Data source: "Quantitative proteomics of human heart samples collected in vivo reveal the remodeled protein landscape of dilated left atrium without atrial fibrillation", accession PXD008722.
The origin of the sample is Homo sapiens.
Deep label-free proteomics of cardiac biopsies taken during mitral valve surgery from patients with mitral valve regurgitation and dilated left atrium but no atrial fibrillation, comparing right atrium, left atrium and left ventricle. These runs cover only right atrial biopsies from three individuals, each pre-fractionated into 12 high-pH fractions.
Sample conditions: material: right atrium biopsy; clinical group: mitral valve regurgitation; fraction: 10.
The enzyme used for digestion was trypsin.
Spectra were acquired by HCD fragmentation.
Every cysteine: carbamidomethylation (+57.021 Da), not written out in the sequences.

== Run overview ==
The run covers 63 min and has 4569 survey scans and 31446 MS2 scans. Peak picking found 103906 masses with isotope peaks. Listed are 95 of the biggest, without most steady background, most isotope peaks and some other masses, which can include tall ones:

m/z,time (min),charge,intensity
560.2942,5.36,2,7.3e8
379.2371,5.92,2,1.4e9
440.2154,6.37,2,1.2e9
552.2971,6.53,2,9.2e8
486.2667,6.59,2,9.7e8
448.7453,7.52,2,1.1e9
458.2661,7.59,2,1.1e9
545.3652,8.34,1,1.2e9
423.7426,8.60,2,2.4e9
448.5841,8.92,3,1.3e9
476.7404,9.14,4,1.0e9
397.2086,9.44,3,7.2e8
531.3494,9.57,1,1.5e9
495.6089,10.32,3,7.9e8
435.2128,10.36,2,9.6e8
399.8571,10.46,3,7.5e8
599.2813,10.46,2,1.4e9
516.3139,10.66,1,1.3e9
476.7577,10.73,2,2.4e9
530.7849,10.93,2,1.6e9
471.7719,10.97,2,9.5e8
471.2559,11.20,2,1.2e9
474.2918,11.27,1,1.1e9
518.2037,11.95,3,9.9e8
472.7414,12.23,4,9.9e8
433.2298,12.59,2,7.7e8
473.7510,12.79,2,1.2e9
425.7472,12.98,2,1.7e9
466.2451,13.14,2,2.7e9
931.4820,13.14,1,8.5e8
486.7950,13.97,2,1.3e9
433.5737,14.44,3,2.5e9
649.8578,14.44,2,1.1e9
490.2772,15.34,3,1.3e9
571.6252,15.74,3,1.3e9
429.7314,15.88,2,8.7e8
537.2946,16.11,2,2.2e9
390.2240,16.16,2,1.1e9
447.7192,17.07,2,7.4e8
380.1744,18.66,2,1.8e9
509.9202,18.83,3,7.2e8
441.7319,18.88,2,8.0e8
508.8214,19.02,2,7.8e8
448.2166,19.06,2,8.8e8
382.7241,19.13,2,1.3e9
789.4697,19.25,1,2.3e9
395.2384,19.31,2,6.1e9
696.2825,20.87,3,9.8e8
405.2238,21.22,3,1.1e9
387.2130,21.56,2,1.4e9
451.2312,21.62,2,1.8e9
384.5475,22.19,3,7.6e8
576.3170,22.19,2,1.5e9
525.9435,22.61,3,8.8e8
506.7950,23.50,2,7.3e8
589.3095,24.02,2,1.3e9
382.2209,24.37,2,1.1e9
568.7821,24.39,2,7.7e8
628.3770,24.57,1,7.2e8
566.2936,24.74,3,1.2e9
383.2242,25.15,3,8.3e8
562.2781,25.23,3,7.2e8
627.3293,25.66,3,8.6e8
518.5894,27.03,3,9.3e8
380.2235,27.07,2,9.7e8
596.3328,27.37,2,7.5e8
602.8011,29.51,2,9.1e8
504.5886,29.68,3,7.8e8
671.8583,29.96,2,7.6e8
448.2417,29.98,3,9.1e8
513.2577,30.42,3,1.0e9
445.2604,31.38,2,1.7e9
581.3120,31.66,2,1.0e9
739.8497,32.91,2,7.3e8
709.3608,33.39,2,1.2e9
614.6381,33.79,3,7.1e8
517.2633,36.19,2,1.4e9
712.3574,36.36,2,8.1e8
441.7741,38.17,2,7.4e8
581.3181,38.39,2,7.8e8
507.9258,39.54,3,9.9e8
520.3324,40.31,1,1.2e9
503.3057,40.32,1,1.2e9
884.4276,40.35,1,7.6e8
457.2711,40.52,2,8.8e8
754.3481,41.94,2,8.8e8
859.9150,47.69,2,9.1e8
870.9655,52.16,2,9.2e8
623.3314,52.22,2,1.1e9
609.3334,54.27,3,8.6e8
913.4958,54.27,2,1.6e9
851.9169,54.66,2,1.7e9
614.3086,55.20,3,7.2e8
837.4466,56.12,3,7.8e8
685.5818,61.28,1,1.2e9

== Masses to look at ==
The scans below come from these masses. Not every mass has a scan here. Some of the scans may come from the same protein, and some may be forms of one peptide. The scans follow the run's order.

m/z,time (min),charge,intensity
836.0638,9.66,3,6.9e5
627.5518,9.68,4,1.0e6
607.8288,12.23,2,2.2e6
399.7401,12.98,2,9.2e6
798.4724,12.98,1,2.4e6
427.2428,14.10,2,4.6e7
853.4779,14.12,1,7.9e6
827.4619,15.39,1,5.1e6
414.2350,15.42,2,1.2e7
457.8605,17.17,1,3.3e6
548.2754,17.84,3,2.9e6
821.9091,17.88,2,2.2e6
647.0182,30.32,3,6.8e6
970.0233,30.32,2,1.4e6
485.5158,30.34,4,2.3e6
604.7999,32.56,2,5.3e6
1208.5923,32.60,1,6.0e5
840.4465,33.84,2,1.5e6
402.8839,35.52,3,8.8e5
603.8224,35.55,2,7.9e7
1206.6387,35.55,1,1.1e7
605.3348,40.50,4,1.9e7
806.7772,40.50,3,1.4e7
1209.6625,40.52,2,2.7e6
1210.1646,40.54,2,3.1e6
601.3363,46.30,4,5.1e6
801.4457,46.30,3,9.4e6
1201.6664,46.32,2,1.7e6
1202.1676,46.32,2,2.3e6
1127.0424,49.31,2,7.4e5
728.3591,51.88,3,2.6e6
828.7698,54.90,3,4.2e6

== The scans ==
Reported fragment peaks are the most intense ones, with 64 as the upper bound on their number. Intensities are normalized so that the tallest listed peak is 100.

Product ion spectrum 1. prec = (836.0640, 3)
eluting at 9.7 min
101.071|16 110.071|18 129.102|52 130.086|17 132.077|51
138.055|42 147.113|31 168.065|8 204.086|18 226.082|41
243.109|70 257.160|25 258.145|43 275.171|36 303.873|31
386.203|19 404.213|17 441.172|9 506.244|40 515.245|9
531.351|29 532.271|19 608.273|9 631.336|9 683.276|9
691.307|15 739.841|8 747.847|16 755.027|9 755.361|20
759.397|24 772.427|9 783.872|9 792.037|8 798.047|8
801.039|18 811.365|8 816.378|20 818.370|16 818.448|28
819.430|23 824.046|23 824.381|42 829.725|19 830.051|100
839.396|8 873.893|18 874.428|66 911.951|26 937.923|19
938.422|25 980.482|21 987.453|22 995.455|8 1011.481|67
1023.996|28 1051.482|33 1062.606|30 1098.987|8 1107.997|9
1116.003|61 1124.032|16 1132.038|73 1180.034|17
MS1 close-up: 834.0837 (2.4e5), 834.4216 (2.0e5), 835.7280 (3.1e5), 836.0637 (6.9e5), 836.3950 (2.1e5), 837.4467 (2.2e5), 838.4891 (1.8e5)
Peak annotations:
  147.113 y1 +K
  275.171 y2 +Q
  404.213 y3 +E
  532.271 y4 +Q
  631.336 y5 +V
  759.397 y6 +Q
  874.428 y7 +D
  1011.481 y8 +H
  506.244 y8++
  783.872 y13++
  911.951 y15++ +KQ
  980.482 y16++ +H
  1023.996 y17++ +S
  1132.038 y19++ +SE
  755.027 y19+++
  243.109 b2 +NQ
  683.276 b6
  811.365 b7 +K
  691.307 b12++
  747.847 b13++ +L
  816.378 b14++ +H
  873.893 b15++ +D
  937.923 b16++ +Q
  987.453 b17++ +V
  1051.482 b18++ +Q
  1116.003 b19++ +E
  1180.034 b20++ +Q
  129.102 y1-H2O
  130.086 y1-NH3
  257.160 y2-H2O
  258.145 y2-NH3
  386.203 y3-H2O
  515.245 y4-NH3
  739.841 y12-NH3++
  839.396 y14-NH3++
  226.082 b2-NH3
  441.172 b4-H2O
  829.725 parent-H2O+++
  830.051 parent-NH3+++
  101.071 immonium Q
  110.071 immonium H
  755.361 y19+++ isotope
  938.422 b16++ isotope
Sequence: NQSESHKQAQENLHDQVQEQK at M+1 (near certain, 99%)
From: Early endosome antigen 1 (EEA1, Q15075)

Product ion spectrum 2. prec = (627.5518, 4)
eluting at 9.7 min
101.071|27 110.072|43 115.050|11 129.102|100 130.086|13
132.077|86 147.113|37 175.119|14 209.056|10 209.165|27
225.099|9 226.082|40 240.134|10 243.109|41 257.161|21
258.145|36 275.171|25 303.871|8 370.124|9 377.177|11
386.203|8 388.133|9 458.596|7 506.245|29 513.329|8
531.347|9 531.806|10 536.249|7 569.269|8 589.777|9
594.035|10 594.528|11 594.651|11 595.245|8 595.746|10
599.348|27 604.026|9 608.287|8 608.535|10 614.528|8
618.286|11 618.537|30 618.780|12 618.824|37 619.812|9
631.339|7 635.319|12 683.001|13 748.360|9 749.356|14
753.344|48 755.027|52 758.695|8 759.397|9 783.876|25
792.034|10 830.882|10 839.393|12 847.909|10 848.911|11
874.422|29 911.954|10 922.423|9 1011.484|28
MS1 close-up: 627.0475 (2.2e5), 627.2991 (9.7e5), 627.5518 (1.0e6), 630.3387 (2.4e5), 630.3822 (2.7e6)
Peak annotations:
  147.113 y1 +K
  275.171 y2 +Q
  631.339 y5 +VQE
  759.397 y6 +Q
  874.422 y7 +D
  1011.484 y8 +H
  506.245 y8++
  619.812 y10++ +NL
  748.360 y12++ +QE
  783.876 y13++ +A
  847.909 y14++ +Q
  911.954 y15++ +K
  683.001 y17+++ +SH
  755.027 y19+++ +SE
  243.109 b2 +NQ
  129.102 y1-H2O
  130.086 y1-NH3
  257.161 y2-H2O
  258.145 y2-NH3
  386.203 y3-H2O
  839.393 y14-NH3++
  225.099 b2-H2O
  226.082 b2-NH3
  101.071 immonium Q
  110.072 immonium H
Sequence: NQSESHKQAQENLHDQVQEQK at M+2 (near certain, 99%)
From: Early endosome antigen 1 (EEA1, Q15075)

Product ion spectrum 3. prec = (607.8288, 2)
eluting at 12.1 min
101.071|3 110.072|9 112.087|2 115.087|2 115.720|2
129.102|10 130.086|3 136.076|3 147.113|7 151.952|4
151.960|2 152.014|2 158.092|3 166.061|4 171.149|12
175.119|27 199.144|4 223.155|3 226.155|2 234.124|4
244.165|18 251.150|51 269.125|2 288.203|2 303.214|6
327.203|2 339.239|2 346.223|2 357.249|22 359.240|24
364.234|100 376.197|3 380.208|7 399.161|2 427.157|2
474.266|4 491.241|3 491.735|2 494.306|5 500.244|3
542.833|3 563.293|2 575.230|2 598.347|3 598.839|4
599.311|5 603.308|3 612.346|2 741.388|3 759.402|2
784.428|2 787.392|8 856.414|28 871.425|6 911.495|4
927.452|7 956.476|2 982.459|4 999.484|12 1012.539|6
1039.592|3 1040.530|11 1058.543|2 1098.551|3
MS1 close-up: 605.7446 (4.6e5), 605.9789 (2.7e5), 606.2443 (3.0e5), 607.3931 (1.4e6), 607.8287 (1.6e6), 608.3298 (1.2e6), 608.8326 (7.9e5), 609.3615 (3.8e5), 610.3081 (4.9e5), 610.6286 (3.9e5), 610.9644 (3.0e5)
Peak annotations:
  175.119 y1 +R
  288.203 y2 +L
  359.240 y3 +A
  474.266 y4 +D
  603.308 y5 +E
  759.402 y6 +R
  380.208 y6++
  199.144 b2 +VV
  327.203 b3 +Q
  612.346 b5 +ER
  741.388 b6 +E
  856.414 b7 +D
  927.452 b8 +A
  1040.530 b9 +L
  158.092 y1-NH3
  871.425 y7-NH3
  999.484 y8-NH3
  500.244 y8-NH3++
  1098.551 y9-NH3
  171.149 a2
  1012.539 a9
  599.311 parent-NH3++
  101.071 immonium Q
  112.087 immonium R-NH3
Sequence: VVQEREDALR (near certain, 99%)
From: Large ribosomal subunit protein uL29m (MRPL47, Q9HD33)

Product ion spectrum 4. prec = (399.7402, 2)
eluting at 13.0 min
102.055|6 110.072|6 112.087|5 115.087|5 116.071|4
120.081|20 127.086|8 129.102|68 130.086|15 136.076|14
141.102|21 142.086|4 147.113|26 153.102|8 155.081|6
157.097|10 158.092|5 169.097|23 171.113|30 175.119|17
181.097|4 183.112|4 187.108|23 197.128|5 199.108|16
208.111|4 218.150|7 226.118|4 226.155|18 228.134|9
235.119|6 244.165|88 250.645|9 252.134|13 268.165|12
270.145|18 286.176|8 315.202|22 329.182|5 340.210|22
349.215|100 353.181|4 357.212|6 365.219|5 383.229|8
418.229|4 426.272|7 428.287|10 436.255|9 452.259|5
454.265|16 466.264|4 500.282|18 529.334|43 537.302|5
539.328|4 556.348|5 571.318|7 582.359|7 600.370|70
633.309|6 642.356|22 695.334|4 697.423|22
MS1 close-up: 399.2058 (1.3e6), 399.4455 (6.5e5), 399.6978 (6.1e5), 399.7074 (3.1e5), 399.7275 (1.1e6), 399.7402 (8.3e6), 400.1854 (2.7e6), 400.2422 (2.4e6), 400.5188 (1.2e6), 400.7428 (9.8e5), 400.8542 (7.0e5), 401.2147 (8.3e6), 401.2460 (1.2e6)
Peak annotations:
  147.113 y1 +K
  244.165 y2 +P
  315.202 y3 +A
  428.287 y4 +L
  529.334 y5 +T
  600.370 y6 +A
  697.423 y7 +P
  349.215 y7++
  199.108 b2 +TP
  270.145 b3 +A
  129.102 y1-H2O
  130.086 y1-NH3
  226.155 y2-H2O
  582.359 y6-H2O
  340.210 y7-H2O++
  181.097 b2-H2O
  252.134 b3-H2O
  353.181 b4-H2O
  466.264 b5-H2O
  537.302 b6-H2O
  171.113 a2
  141.102 int PA-CO
  169.097 int PA
  268.165 int ATL-H2O
  286.176 int ATL
  357.212 int ATLA
  383.229 int PATL
  454.265 int PATLA
Sequence: TPATLAPK (near certain, 99%)
From: Nascent polypeptide-associated complex subunit alpha, muscle-specific form (NACA, E9PAV3)

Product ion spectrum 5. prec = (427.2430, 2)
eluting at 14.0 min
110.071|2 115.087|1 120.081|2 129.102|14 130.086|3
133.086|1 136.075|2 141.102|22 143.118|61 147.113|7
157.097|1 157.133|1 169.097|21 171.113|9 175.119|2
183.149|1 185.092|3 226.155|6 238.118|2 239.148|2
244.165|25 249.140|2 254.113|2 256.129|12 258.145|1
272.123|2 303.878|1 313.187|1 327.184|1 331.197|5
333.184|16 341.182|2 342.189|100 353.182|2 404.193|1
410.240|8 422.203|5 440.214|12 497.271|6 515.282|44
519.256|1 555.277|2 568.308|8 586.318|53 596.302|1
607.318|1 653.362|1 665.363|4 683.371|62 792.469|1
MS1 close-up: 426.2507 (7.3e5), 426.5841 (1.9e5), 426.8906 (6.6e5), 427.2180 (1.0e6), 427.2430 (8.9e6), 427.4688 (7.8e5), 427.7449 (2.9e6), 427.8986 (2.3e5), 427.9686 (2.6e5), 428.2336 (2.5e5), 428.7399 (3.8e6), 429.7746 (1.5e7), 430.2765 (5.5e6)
Peak annotations:
  147.113 y1 +K
  244.165 y2 +P
  331.197 y3 +S
  515.282 y5 +SP
  258.145 y5++
  586.318 y6 +A
  683.371 y7 +P
  342.189 y7++
  171.113 b2 +GI
  129.102 y1-H2O
  130.086 y1-NH3
  226.155 y2-H2O
  313.187 y3-H2O
  410.240 y4-H2O
  497.271 y5-H2O
  249.140 y5-H2O++
  568.308 y6-H2O
  665.363 y7-H2O
  333.184 y7-H2O++
  143.118 a2
  141.102 int PA-CO
  157.097 int SP-CO
  169.097 int PA
  185.092 int SP
  238.118 int PAS-H2O
  254.113 int SPS-H2O
  256.129 int PAS
  272.123 int SPS
  353.182 int PASP
  440.214 int PASPS
Sequence: GIPASPSPK (near certain, 99%)
From: Nascent polypeptide-associated complex subunit alpha, muscle-specific form (NACA, E9PAV3)

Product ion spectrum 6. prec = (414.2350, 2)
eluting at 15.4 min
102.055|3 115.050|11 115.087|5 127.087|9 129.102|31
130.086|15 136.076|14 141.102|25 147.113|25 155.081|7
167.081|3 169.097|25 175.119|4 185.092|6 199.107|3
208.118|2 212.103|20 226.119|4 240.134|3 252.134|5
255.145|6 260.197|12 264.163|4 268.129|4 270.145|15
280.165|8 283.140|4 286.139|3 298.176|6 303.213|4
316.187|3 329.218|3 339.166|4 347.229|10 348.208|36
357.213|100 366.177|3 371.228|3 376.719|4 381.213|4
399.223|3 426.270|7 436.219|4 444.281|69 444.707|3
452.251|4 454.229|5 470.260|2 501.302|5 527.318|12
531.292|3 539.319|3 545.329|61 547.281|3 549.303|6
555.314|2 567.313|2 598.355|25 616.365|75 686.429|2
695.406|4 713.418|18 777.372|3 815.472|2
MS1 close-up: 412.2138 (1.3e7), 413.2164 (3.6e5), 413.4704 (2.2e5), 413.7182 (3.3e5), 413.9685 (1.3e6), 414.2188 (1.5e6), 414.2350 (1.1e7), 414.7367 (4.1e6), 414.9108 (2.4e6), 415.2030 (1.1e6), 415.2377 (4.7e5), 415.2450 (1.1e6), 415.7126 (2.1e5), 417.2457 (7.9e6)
Peak annotations:
  147.113 y1 +K
  260.197 y2 +L
  347.229 y3 +S
  444.281 y4 +P
  545.329 y5 +T
  616.365 y6 +A
  713.418 y7 +P
  357.213 y7++
  115.050 b2 +GG
  212.103 b3 +P
  283.140 b4 +A
  129.102 y1-H2O
  130.086 y1-NH3
  329.218 y3-H2O
  426.270 y4-H2O
  527.318 y5-H2O
  264.163 y5-H2O++
  598.355 y6-H2O
  695.406 y7-H2O
  348.208 y7-H2O++
  376.719 y8-H2O++
  366.177 b5-H2O
  255.145 a4
  127.087 int GP-CO
  141.102 int PA-CO
  155.081 int GP
  167.081 int PS-H2O
  169.097 int PA
  185.092 int PS
  199.107 int TP
  226.119 int GPA
  252.134 int PAT-H2O
  268.129 int TPS-H2O
  270.145 int PAT
  280.165 int PSL-H2O
  286.139 int TPS
  298.176 int PSL
  399.223 int TPSL
  454.229 int PATPS
  567.313 int PATPSL
Sequence: GGPATPSLK (near certain, 99%)
From: Nascent polypeptide-associated complex subunit alpha, muscle-specific form (NACA, E9PAV3)

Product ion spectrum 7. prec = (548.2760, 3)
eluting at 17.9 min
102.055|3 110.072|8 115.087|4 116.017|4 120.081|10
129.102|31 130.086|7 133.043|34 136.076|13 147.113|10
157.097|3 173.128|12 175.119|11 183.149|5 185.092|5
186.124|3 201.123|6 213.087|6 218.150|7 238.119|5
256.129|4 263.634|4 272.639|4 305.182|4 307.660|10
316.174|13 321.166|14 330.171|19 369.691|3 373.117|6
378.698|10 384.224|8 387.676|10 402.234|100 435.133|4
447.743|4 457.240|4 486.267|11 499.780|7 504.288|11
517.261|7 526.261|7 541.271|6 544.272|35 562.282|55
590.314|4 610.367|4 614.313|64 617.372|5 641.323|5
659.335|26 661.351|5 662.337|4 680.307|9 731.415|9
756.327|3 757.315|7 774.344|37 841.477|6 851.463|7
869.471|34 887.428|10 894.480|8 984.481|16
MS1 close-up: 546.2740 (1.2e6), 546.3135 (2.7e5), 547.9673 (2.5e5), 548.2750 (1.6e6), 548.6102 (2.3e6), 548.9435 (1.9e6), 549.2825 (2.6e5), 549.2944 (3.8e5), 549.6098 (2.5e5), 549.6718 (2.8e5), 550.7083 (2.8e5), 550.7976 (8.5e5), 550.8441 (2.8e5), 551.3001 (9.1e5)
Peak annotations:
  147.113 y1 +K
  218.150 y2 +A
  305.182 y3 +S
  402.234 y4 +P
  517.261 y5 +D
  614.313 y6 +P
  307.660 y6++
  774.344 y7 +C
  387.676 y7++
  887.428 y8 +I
  984.481 y9 +P
  541.271 y10++ +P
  562.282 b6
  659.335 b7 +P
  330.171 b7++
  378.698 b8++ +P
  869.471 b9 +I
  129.102 y1-H2O
  130.086 y1-NH3
  201.123 y2-NH3
  384.224 y4-H2O
  756.327 y7-H2O
  757.315 y7-NH3
  457.240 b5-H2O
  544.272 b6-H2O
  272.639 b6-H2O++
  641.323 b7-H2O
  321.166 b7-H2O++
  369.691 b8-H2O++
  851.463 b9-H2O
  841.477 a9
  157.097 int SP-CO
  185.092 int SP
  213.087 int PD
  238.119 int PSA-H2O
  256.129 int PSA
  373.117 int CPD
  680.307 int PPICPD
  133.043 immonium C(cam)
Sequence: KSSATSPPICPDPSAK (near certain, 99%)
From: Nascent polypeptide-associated complex subunit alpha, muscle-specific form (NACA, E9PAV3)

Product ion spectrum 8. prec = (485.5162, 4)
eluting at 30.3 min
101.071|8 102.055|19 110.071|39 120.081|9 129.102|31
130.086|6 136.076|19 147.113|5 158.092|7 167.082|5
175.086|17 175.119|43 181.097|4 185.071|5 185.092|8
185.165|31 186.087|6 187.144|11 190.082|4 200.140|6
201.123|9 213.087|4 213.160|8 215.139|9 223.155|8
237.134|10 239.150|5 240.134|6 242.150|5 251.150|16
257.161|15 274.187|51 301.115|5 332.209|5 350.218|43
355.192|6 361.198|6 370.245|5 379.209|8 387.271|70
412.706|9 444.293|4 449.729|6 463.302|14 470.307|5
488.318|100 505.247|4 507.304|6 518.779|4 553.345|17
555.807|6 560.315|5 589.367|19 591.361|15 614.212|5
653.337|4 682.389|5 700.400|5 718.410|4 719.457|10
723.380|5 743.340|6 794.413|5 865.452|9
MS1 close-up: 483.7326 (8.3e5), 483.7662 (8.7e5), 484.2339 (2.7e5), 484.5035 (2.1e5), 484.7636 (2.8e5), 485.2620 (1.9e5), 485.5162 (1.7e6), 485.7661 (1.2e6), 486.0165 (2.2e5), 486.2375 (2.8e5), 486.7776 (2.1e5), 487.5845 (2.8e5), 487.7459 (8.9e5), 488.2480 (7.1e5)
Peak annotations:
  175.119 y1 +R
  274.187 y2 +V
  387.271 y3 +L
  488.318 y4 +T
  589.367 y5 +T
  718.410 y6 +E
  213.160 b2 +LV
  350.218 b3 +H
  463.302 b4 +L
  591.361 b5 +Q
  719.457 b6 +K
  518.779 b8++ +W[+15.9949]D
  158.092 y1-NH3
  257.161 y2-NH3
  370.245 y3-NH3
  470.307 y4-H2O
  700.400 y6-H2O
  332.209 b3-H2O
  185.165 a2
  186.087 int GQ
  187.144 int TL-CO
  215.139 int TL
  223.155 int HL-CO
  237.134 int VH
  242.150 int LQ
  251.150 int HL
  301.115 int DGQ
  379.209 int HLQ
  507.304 int HLQK
  101.071 immonium Q
  102.055 immonium E
  110.071 immonium H
Sequence: LVHLQKW[+15.9949]DGQETTLVR (likely, 70%) or none of these (long shot, 30%)
From: Fatty acid-binding protein, heart (FABP3, P05413), if the peptide is right

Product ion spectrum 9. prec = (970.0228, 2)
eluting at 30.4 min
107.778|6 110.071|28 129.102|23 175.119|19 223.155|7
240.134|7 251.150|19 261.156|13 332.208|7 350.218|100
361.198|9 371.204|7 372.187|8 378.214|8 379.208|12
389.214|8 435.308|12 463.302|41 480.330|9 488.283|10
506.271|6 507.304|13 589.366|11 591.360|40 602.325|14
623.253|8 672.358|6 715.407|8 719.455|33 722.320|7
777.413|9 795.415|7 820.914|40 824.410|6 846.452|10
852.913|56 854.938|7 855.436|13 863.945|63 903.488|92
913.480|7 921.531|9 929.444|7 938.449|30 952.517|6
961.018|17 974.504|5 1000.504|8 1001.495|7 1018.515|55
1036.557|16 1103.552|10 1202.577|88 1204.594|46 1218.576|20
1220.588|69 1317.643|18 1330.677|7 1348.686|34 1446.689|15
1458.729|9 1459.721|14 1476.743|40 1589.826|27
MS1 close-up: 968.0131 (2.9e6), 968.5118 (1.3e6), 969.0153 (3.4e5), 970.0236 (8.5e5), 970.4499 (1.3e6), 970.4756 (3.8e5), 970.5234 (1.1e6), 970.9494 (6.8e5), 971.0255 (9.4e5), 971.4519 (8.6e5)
Peak annotations:
  175.119 y1 +R
  589.366 y5
  903.488 y8 +GQE
  1018.515 y9 +D
  1220.588 y10 +W[+15.9949]
  1348.686 y11 +K
  1476.743 y12 +Q
  1589.826 y13 +L
  795.415 y13++
  863.945 y14++ +H
  913.480 y15++ +V
  350.218 b3 +LVH
  463.302 b4 +L
  591.360 b5 +Q
  719.455 b6 +K
  921.531 b7 +W[+15.9949]
  1036.557 b8 +D
  1000.504 y9-H2O
  1001.495 y9-NH3
  1202.577 y10-H2O
  1330.677 y11-H2O
  1458.729 y12-H2O
  1459.721 y12-NH3
  854.938 y14-H2O++
  855.436 y14-NH3++
  332.208 b3-H2O
  435.308 a4
  961.018 parent-H2O++
  223.155 int HL-CO
  251.150 int HL
  379.208 int HLQ
  507.304 int HLQK
  110.071 immonium H
Sequence: LVHLQKW[+15.9949]DGQETTLVR (very likely, 90%)
From: Fatty acid-binding protein, heart (FABP3, P05413)

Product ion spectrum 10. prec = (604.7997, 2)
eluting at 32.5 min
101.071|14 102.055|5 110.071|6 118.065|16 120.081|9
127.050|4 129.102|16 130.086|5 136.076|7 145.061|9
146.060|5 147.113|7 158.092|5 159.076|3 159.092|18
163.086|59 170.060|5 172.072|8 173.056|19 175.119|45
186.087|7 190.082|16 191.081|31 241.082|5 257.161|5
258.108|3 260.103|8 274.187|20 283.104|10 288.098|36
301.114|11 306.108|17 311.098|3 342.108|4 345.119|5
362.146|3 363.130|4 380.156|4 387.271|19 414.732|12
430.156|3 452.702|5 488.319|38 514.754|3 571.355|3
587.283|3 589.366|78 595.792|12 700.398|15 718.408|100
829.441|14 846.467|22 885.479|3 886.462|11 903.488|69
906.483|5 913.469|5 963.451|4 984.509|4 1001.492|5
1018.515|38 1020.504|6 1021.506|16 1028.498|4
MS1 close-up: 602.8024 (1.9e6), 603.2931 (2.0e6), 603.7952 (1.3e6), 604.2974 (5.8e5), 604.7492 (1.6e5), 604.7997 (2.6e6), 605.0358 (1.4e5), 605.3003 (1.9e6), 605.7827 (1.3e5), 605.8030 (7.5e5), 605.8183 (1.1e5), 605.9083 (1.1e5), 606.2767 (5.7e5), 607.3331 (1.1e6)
Compared with scan 9, this peptide measures about 730.45 Da lighter. The peaks in common include that scan's y1, y5, y8 and y9. Shifted by that mass: that scan's b8 to 306.108 (b2 here).
Peak annotations:
  175.119 y1 +R
  274.187 y2 +V
  387.271 y3 +L
  488.319 y4 +T
  589.366 y5 +T
  718.408 y6 +E
  846.467 y7 +Q
  903.488 y8 +G
  1018.515 y9 +D
  306.108 b2 +W[+3.9949]D
  363.130 b3 +G
  158.092 y1-NH3
  257.161 y2-NH3
  571.355 y5-H2O
  700.398 y6-H2O
  829.441 y7-NH3
  414.732 y7-H2O++
  885.479 y8-H2O
  886.462 y8-NH3
  1001.492 y9-NH3
  288.098 b2-H2O
  345.119 b3-H2O
  163.086 a1
  595.792 parent-H2O++
  145.061 int DG-CO
  173.056 int DG
  186.087 int GQ
  258.108 int QE
  301.114 int DGQ
  430.156 int DGQE
  101.071 immonium Q
  102.055 immonium E
  159.092 immonium W
Sequence: W[+3.9949]DGQETTLVR (very likely, 90%)
From: Fatty acid-binding protein, heart (FABP3, P05413)

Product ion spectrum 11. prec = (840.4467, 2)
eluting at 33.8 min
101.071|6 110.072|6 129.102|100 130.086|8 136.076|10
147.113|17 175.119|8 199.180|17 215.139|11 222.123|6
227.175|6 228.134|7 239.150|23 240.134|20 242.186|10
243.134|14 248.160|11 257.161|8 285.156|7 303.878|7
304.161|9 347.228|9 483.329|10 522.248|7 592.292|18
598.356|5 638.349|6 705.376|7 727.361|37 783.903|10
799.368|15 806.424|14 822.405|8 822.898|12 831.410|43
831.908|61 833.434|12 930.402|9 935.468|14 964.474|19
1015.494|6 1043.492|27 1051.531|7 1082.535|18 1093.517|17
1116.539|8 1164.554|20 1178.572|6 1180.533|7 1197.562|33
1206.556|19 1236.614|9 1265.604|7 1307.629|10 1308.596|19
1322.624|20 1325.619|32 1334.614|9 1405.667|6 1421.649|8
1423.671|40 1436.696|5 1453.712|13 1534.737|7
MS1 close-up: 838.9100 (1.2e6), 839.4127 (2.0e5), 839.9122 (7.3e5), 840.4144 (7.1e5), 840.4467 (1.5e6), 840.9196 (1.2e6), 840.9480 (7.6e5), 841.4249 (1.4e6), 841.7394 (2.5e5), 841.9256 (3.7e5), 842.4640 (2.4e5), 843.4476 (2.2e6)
Peak annotations:
  147.113 y1 +K
  248.160 y2 +T
  592.292 y5 +SQE
  705.376 y6 +L
  806.424 y7 +T
  935.468 y8 +E
  1082.535 y9 +F
  1197.562 y10 +D
  1325.619 y11 +Q
  1453.712 y12 +K
  727.361 y12++
  783.903 y13++ +L
  227.175 b2 +IL
  483.329 b4 +KQ
  598.356 b5 +D
  129.102 y1-H2O
  130.086 y1-NH3
  1180.533 y10-NH3
  1308.596 y11-NH3
  1436.696 y12-NH3
  199.180 a2
  101.071 immonium Q
Sequence: ILKQDFETLSQETK (near certain, 99%)
From: Early endosome antigen 1 (EEA1, Q15075)

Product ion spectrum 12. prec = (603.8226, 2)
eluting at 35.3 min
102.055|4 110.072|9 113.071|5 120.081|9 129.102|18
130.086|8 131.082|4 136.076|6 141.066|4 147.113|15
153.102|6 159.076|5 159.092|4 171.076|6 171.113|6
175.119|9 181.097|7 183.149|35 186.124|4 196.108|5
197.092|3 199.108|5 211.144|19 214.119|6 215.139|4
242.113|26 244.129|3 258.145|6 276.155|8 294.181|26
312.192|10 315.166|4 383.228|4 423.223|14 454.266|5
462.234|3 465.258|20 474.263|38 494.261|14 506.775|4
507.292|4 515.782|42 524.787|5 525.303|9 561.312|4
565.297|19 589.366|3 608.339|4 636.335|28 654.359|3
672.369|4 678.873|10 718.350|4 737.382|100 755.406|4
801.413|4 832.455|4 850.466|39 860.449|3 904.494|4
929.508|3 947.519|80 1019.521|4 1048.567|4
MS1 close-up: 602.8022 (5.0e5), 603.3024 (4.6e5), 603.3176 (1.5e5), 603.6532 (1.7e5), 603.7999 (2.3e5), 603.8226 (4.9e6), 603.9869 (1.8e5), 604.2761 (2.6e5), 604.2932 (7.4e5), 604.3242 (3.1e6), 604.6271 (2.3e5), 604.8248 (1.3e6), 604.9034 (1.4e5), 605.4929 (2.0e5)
Peak annotations:
  147.113 y1 +K
  276.155 y2 +E
  423.223 y3 +F
  494.261 y4 +A
  565.297 y5 +A
  636.335 y6 +A
  737.382 y7 +T
  850.466 y8 +L
  947.519 y9 +P
  474.263 y9++
  1048.567 y10 +T
  524.787 y10++
  159.076 b2 +AS
  129.102 y1-H2O
  130.086 y1-NH3
  258.145 y2-H2O
  832.455 y8-H2O
  929.508 y9-H2O
  465.258 y9-H2O++
  515.782 y10-H2O++
  141.066 b2-H2O
  242.113 b3-H2O
  131.082 a2
  171.113 int TP-CO
  181.097 int TP-H2O
  183.149 int PL-CO
  199.108 int TP
  211.144 int PL
  214.119 int AAA
  215.139 int LT
  244.129 int TAA
  294.181 int TPL-H2O
  312.192 int TPL
  315.166 int TAAA
  383.228 int PLTA
  454.266 int PLTAA
  525.303 int PLTAAA
  102.055 immonium E
  120.081 immonium F
Sequence: ASTPLTAAAFEK (near certain, 99%)
From: Nascent polypeptide-associated complex subunit alpha, muscle-specific form (NACA, E9PAV3)

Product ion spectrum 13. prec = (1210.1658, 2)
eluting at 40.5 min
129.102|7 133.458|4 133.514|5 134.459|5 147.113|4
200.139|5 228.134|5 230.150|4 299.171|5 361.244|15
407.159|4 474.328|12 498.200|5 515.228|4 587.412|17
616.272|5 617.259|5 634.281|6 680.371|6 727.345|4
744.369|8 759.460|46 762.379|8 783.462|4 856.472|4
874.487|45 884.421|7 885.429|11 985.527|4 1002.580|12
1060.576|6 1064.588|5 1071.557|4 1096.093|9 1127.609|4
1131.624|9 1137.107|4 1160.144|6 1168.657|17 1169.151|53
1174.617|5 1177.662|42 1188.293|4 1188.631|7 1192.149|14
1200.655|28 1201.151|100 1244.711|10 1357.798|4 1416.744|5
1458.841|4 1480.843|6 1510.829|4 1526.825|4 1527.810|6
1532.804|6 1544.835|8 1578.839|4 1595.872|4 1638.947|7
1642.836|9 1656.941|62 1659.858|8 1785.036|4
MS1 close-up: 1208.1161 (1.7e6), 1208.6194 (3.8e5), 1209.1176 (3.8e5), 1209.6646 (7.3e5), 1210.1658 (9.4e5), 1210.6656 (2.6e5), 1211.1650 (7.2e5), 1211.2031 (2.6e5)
Peak annotations:
  147.113 y1 +K
  361.244 y3 +TL
  474.328 y4 +L
  587.412 y5 +I
  759.460 y7 +GD
  874.487 y8 +N[+0.9840]
  1002.580 y9 +K
  1131.624 y10 +E
  1244.711 y11 +I
  1357.798 y12 +I
  1458.841 y13 +T
  1656.941 y15 +PT
  1785.036 y16 +K
  1060.576 y19++ +SM[+15.9949]T
  1096.093 y20++ +A
  228.134 b2 +QV
  299.171 b3 +A
  634.281 b6 +SM[+15.9949]T
  762.379 b7 +K
  1174.617 b11
  1416.744 b13 +IE
  1544.835 b14 +K
  1659.858 b15 +N[+0.9840]
  129.102 y1-H2O
  856.472 y8-H2O
  1137.107 y21-NH3++
  515.228 b5-H2O
  616.272 b6-H2O
  617.259 b6-NH3
  744.369 b7-H2O
  1480.843 b14-CH4SO
  1526.825 b14-H2O
  1527.810 b14-NH3
  1595.872 b15-CH4SO
  1642.836 b15-NH3
  1071.557 b20-NH3++
  1127.609 b21-H2O++
  200.139 a2
  1177.662 parent-CH4SO++
  1200.655 parent-H2O++
  1201.151 parent-NH3++
  230.150 int TK
  407.159 int ASM[+15.9949]T
Sequence: QVASM[+15.9949]TKPTTIIEKN[+0.9840]GDILTLK at M+1 (very likely, 90%)
From: Fatty acid-binding protein, heart (FABP3, P05413)

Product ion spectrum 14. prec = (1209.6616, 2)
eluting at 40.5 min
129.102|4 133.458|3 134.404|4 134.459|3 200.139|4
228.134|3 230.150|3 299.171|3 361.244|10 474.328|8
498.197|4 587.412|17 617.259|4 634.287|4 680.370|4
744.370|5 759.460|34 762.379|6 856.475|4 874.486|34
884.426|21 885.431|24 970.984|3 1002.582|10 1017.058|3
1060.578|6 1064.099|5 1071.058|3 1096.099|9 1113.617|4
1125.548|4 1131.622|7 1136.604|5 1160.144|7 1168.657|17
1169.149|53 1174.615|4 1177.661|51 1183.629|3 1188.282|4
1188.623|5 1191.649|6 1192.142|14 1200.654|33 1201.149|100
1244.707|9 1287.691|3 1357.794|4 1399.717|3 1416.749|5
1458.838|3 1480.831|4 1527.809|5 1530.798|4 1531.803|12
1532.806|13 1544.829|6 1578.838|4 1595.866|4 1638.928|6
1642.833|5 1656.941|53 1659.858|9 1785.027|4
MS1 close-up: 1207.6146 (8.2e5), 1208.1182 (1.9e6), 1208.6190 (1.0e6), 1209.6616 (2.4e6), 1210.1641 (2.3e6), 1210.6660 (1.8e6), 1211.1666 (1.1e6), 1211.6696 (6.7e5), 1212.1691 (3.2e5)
Peak annotations:
  361.244 y3 +TLK
  474.328 y4 +L
  587.412 y5 +I
  759.460 y7 +GD
  874.486 y8 +N[+0.9840]
  1002.582 y9 +K
  1131.622 y10 +E
  1244.707 y11 +I
  1357.794 y12 +I
  1458.838 y13 +T
  1656.941 y15 +PT
  1785.027 y16 +K
  1017.058 y18++ +M[+15.9949]T
  1060.578 y19++ +S
  1096.099 y20++ +A
  228.134 b2 +QV
  299.171 b3 +A
  634.287 b6 +SM[+15.9949]T
  762.379 b7 +K
  1174.615 b11
  1287.691 b12 +I
  1416.749 b13 +E
  1544.829 b14 +K
  1659.858 b15 +N[+0.9840]
  1136.604 b21++
  129.102 y1-H2O
  856.475 y8-H2O
  1113.617 y10-H2O
  1638.928 y15-H2O
  1064.099 y20-CH4SO++
  617.259 b6-NH3
  744.370 b7-H2O
  1399.717 b13-NH3
  1480.831 b14-CH4SO
  1527.809 b14-NH3
  1595.866 b15-CH4SO
  1642.833 b15-NH3
  1071.058 b20-H2O++
  200.139 a2
  1177.661 parent-CH4SO++
  1200.654 parent-H2O++
  1201.149 parent-NH3++
  230.150 int TK
Sequence: QVASM[+15.9949]TKPTTIIEKN[+0.9840]GDILTLK (near certain, 99%)
From: Fatty acid-binding protein, heart (FABP3, P05413)

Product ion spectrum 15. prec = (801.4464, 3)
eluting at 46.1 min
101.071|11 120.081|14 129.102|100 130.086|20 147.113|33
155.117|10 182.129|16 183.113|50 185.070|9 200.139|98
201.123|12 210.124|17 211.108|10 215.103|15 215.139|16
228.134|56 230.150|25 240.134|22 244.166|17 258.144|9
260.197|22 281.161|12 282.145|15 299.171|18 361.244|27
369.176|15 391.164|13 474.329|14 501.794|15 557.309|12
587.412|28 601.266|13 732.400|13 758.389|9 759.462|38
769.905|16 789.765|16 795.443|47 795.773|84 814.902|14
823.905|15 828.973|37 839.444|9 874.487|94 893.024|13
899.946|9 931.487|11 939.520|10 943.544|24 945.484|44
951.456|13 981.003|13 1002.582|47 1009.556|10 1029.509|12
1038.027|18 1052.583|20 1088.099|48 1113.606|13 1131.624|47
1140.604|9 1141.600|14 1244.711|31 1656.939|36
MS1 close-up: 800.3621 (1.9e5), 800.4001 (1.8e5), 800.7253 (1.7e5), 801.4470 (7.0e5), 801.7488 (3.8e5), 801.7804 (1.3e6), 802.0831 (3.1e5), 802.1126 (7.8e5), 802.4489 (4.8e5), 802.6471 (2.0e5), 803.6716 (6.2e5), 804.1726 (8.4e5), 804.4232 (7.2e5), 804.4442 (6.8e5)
Relative to scan 14, the neutral mass is about 15.99 Da lighter. The peaks in common include scan 14's y4, y5, y7, y8, y9, y10, y11 and y15. Moved by the same mass, divided by the ion's charge: that scan's y19++ to 1052.583, y20++ to 1088.099.
Peak annotations:
  147.113 y1 +K
  260.197 y2 +L
  361.244 y3 +T
  474.329 y4 +L
  587.412 y5 +I
  759.462 y7 +GD
  874.487 y8 +N[+0.9840]
  1002.582 y9 +K
  501.794 y9++
  1131.624 y10 +E
  1244.711 y11 +I
  1656.939 y15
  828.973 y15++
  893.024 y16++ +K
  943.544 y17++ +T
  1052.583 y19++ +SM
  1088.099 y20++ +A
  228.134 b2 +QV
  299.171 b3 +A
  129.102 y1-H2O
  130.086 y1-NH3
  1113.606 y10-H2O
  557.309 y10-H2O++
  210.124 b2-H2O
  211.108 b2-NH3
  281.161 b3-H2O
  282.145 b3-NH3
  369.176 b4-NH3
  601.266 b6-NH3
  1140.604 b11-H2O
  1141.600 b11-NH3
  899.946 b17-NH3++
  101.071 a1
  200.139 a2
  795.443 parent-H2O+++
  795.773 parent-NH3+++
  215.139 int TI
  230.150 int TK
  240.134 int EK-H2O
  258.144 int EK
  391.164 int ASMT
Sequence: QVASMTKPTTIIEKN[+0.9840]GDILTLK (near certain, 99%)
From: Fatty acid-binding protein, heart (FABP3, P05413)

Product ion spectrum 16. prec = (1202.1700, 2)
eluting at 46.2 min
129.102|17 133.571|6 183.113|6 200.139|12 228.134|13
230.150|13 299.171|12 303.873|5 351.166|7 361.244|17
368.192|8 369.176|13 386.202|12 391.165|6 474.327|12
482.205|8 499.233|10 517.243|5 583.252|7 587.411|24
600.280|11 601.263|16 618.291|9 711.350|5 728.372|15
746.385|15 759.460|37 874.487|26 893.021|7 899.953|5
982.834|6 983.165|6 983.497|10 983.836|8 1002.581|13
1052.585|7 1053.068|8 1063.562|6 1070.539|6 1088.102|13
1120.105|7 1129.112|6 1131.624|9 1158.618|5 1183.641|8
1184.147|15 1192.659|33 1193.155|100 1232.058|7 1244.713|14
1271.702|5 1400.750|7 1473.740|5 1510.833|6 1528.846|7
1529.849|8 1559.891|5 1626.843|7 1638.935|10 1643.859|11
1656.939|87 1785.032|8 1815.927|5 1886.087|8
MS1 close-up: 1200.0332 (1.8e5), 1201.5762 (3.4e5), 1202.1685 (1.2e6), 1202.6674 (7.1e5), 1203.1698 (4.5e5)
Peak annotations:
  361.244 y3 +TLK
  474.327 y4 +L
  587.411 y5 +I
  759.460 y7 +GD
  874.487 y8 +N[+0.9840]
  1002.581 y9 +K
  1131.624 y10 +E
  1244.713 y11 +I
  1559.891 y14 +TTI
  1656.939 y15 +P
  1785.032 y16 +K
  893.021 y16++
  1886.087 y17 +T
  1052.585 y19++ +SM
  1088.102 y20++ +A
  228.134 b2 +QV
  299.171 b3 +A
  386.202 b4 +S
  517.243 b5 +M
  618.291 b6 +T
  746.385 b7 +K
  1158.618 b11
  1271.702 b12 +I
  1400.750 b13 +E
  1528.846 b14 +K
  1643.859 b15 +N[+0.9840]
  1815.927 b17 +GD
  129.102 y1-H2O
  1638.935 y15-H2O
  1129.112 y21-NH3++
  368.192 b4-H2O
  369.176 b4-NH3
  499.233 b5-H2O
  600.280 b6-H2O
  601.263 b6-NH3
  728.372 b7-H2O
  1510.833 b14-H2O
  1626.843 b15-NH3
  899.953 b17-NH3++
  1063.562 b20-NH3++
  1120.105 b21-NH3++
  200.139 a2
  1192.659 parent-H2O++
  1193.155 parent-NH3++
  230.150 int TK
  391.165 int ASMT
  1529.849 b14 isotope
Sequence: QVASMTKPTTIIEKN[+0.9840]GDILTLK at M+1 (very likely, 90%)
From: Fatty acid-binding protein, heart (FABP3, P05413)

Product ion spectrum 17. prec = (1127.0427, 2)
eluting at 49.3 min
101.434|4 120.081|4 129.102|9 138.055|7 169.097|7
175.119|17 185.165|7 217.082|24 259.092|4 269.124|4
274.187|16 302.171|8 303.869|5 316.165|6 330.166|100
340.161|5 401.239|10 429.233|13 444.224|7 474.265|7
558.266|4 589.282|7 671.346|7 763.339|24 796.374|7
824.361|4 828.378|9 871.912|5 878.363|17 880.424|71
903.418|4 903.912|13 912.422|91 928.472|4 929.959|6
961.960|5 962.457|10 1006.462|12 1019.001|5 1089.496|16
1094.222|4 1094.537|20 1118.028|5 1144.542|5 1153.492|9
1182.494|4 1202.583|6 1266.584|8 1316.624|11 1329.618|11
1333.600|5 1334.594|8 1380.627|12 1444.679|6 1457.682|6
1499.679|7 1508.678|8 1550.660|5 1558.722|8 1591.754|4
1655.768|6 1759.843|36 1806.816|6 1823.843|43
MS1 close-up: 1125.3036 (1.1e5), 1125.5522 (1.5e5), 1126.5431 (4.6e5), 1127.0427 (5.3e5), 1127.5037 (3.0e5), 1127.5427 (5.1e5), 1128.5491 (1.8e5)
Peak annotations:
  175.119 y1 +R
  274.187 y2 +V
  474.265 y4 +AE
  763.339 y6 +CE
  878.363 y7 +D
  1006.462 y8 +K
  1153.492 y9 +M[+15.9949]
  1266.584 y10 +L
  1380.627 y11 +N
  1508.678 y12 +Q
  828.378 y13++ +F
  1823.843 y15 +PA
  912.422 y15++
  961.960 y16++ +V
  217.082 b2 +TD
  330.166 b3 +L
  429.233 b4 +V
  1089.496 y9-CH4SO
  1202.583 y10-CH4SO
  1316.624 y11-CH4SO
  1444.679 y12-CH4SO
  1591.754 y13-CH4SO
  796.374 y13-CH4SO++
  1759.843 y15-CH4SO
  1806.816 y15-NH3
  880.424 y15-CH4SO++
  903.418 y15-H2O++
  903.912 y15-NH3++
  929.959 y16-CH4SO++
  302.171 a3
  401.239 a4
  1094.537 parent-CH4SO++
  1118.028 parent-NH3++
  169.097 int PA
  316.165 int PAF
  444.224 int PAFQ
  558.266 int PAFQN
  671.346 int PAFQNL
  120.081 immonium F
  962.457 y16++ isotope
Sequence: TDLVPAFQNLM[+15.9949]KDCEAEVR at M+1 (near certain, 99%)
From: Serine/threonine-protein phosphatase 2A 65 kDa regulatory subunit A alpha isoform (PPP2R1A, P30153)

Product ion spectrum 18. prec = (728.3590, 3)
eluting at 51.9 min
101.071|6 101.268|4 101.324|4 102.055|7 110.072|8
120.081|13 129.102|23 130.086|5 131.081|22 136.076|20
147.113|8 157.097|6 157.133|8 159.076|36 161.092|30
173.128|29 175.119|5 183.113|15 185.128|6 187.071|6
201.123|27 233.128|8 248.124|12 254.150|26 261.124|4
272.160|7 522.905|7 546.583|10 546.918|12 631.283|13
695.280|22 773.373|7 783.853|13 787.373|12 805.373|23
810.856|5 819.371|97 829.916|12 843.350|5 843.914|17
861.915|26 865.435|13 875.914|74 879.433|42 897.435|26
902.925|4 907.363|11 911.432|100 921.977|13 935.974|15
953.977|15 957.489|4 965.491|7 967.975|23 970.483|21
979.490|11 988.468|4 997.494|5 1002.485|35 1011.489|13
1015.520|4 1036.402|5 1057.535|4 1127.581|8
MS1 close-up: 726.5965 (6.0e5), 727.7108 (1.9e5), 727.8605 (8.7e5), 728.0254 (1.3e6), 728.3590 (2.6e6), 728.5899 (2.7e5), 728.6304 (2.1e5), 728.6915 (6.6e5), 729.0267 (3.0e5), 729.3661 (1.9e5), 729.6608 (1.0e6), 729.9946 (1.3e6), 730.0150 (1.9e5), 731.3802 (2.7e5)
Peak annotations:
  161.092 y2 +AA
  248.124 y3 +S
  695.280 b5
  907.363 b7 +PD
  1036.402 b8 +E
  783.853 b12++
  819.371 b13++ +A
  875.914 b14++ +I
  911.432 b15++ +A
  967.975 b16++ +L
  1011.489 b17++ +S
  935.974 y17-NH3++
  631.283 b5-CH4SO
  810.856 b13-NH3++
  902.925 b15-NH3++
  1002.485 b17-H2O++
  131.081 int SA-CO
  157.133 int AI-CO
  159.076 int SA
  173.128 int LS-CO
  183.113 int LS-H2O
  185.128 int AI
  201.123 int LS
  254.150 int ALS-H2O
  272.160 int ALS
  102.055 immonium E
  120.081 immonium F
Sequence: FM[+15.9949]ERDPDELRFNAIALSAA at M+1 (near certain, 99%)
From: Ubiquitin carboxyl-terminal hydrolase isozyme L3 (UCHL3, P15374)

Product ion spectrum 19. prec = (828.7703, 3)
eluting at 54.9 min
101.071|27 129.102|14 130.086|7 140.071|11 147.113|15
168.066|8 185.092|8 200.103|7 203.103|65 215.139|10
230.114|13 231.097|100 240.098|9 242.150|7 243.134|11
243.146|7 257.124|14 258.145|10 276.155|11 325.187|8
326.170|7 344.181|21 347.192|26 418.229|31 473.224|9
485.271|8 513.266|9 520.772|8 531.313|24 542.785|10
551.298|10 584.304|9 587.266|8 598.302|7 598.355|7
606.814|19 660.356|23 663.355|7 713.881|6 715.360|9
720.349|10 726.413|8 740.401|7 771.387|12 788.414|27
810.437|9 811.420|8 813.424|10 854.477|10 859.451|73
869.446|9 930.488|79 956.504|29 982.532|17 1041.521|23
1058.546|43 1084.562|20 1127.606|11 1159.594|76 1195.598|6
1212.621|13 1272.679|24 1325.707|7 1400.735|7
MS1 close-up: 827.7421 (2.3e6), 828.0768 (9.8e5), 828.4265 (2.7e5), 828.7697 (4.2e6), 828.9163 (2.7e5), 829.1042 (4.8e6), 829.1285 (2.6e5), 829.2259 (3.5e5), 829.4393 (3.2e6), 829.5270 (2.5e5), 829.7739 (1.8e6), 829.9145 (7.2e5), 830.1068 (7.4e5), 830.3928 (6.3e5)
Peak annotations:
  147.113 y1 +K
  276.155 y2 +E
  347.192 y3 +A
  418.229 y4 +A
  531.313 y5 +L
  660.356 y6 +E
  788.414 y7 +Q
  859.451 y8 +A
  930.488 y9 +A
  1058.546 y10 +Q
  1159.594 y11 +T
  1272.679 y12 +L
  1400.735 y13 +Q
  1127.606 y20++
  231.097 b2 +TE
  344.181 b3 +L
  473.224 b4 +E
  587.266 b5 +N
  715.360 b6 +K
  956.504 b8 +LQ
  1084.562 b9 +Q
  542.785 b9++
  1212.621 b10 +Q
  606.814 b10++
  1325.707 b11 +L
  663.355 b11++
  713.881 b12++ +T
  813.424 b14++ +QA
  129.102 y1-H2O
  130.086 y1-NH3
  258.145 y2-H2O
  771.387 y7-NH3
  1041.521 y10-NH3
  520.772 y10-H2O++
  326.170 b3-H2O
  810.437 b7-H2O
  811.420 b7-NH3
  1195.598 b10-NH3
  598.302 b10-NH3++
  203.103 a2
  200.103 int QA
  215.139 int LT
  230.114 int TQ
  242.150 int LQ
  243.134 int EL
  243.146 int NK
  257.124 int QQ
  485.271 int LENK
  101.071 immonium Q
Sequence: TELENKLQQQLTQAAQELAAEK (near certain, 99%)
From: Early endosome antigen 1 (EEA1, Q15075)

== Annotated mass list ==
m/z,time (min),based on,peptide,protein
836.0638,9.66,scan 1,NQSESHKQAQENLHDQVQEQK at M+1,EEA1
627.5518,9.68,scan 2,NQSESHKQAQENLHDQVQEQK at M+2,EEA1
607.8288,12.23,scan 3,VVQEREDALR,MRPL47
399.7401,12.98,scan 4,TPATLAPK,NACA
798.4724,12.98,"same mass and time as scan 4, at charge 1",TPATLAPK,NACA
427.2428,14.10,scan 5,GIPASPSPK,NACA
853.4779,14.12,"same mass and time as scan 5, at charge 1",GIPASPSPK,NACA
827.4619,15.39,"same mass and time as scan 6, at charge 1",GGPATPSLK,NACA
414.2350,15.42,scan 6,GGPATPSLK,NACA
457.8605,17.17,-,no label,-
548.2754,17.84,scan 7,KSSATSPPICPDPSAK,NACA
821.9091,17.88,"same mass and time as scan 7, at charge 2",KSSATSPPICPDPSAK,NACA
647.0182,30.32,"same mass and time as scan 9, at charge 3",LVHLQKW[+15.9949]DGQETTLVR,FABP3
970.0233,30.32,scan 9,LVHLQKW[+15.9949]DGQETTLVR,FABP3
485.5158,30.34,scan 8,LVHLQKW[+15.9949]DGQETTLVR (uncertain),"FABP3, if the peptide is right"
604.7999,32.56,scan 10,W[+3.9949]DGQETTLVR,FABP3
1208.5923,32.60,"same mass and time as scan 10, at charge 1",W[+3.9949]DGQETTLVR,FABP3
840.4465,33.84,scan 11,ILKQDFETLSQETK,EEA1
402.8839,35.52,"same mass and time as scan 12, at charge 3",ASTPLTAAAFEK,NACA
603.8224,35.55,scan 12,ASTPLTAAAFEK,NACA
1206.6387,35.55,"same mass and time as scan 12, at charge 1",ASTPLTAAAFEK,NACA
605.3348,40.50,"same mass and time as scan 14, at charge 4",QVASM[+15.9949]TKPTTIIEKN[+0.9840]GDILTLK,FABP3
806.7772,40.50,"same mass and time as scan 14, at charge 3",QVASM[+15.9949]TKPTTIIEKN[+0.9840]GDILTLK,FABP3
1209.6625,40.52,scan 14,QVASM[+15.9949]TKPTTIIEKN[+0.9840]GDILTLK,FABP3
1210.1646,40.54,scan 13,QVASM[+15.9949]TKPTTIIEKN[+0.9840]GDILTLK at M+1,FABP3
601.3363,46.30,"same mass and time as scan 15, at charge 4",QVASMTKPTTIIEKN[+0.9840]GDILTLK,FABP3
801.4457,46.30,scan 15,QVASMTKPTTIIEKN[+0.9840]GDILTLK,FABP3
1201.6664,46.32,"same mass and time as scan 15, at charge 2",QVASMTKPTTIIEKN[+0.9840]GDILTLK,FABP3
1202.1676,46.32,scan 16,QVASMTKPTTIIEKN[+0.9840]GDILTLK at M+1,FABP3
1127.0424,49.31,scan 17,TDLVPAFQNLM[+15.9949]KDCEAEVR at M+1,PPP2R1A
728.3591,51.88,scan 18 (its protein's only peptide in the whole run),FM[+15.9949]ERDPDELRFNAIALSAA at M+1,UCHL3 (rests on one peptide)
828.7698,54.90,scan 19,TELENKLQQQLTQAAQELAAEK,EEA1

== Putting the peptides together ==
- Scans 1, 2, 11 and 19: 3 peptides of Early endosome antigen 1 (EEA1, Q15075). These scans cover residues 586-606, 811-824 and 990-1011 of its 1411 residues.
- Scans 4, 5, 6, 7 and 12: 5 peptides of Nascent polypeptide-associated complex subunit alpha, muscle-specific form (NACA, E9PAV3). These scans cover residues 929-937, 1069-1077, 1538-1545, 1708-1723 and 1769-1780 of its 2078 residues.
- Scans 9, 10, 13, 14, 15 and 16: 3 peptides of Fatty acid-binding protein, heart (FABP3, P05413). These scans cover residues 32-53 and 92-107 of its 133 residues. Scan 8 may belong here too.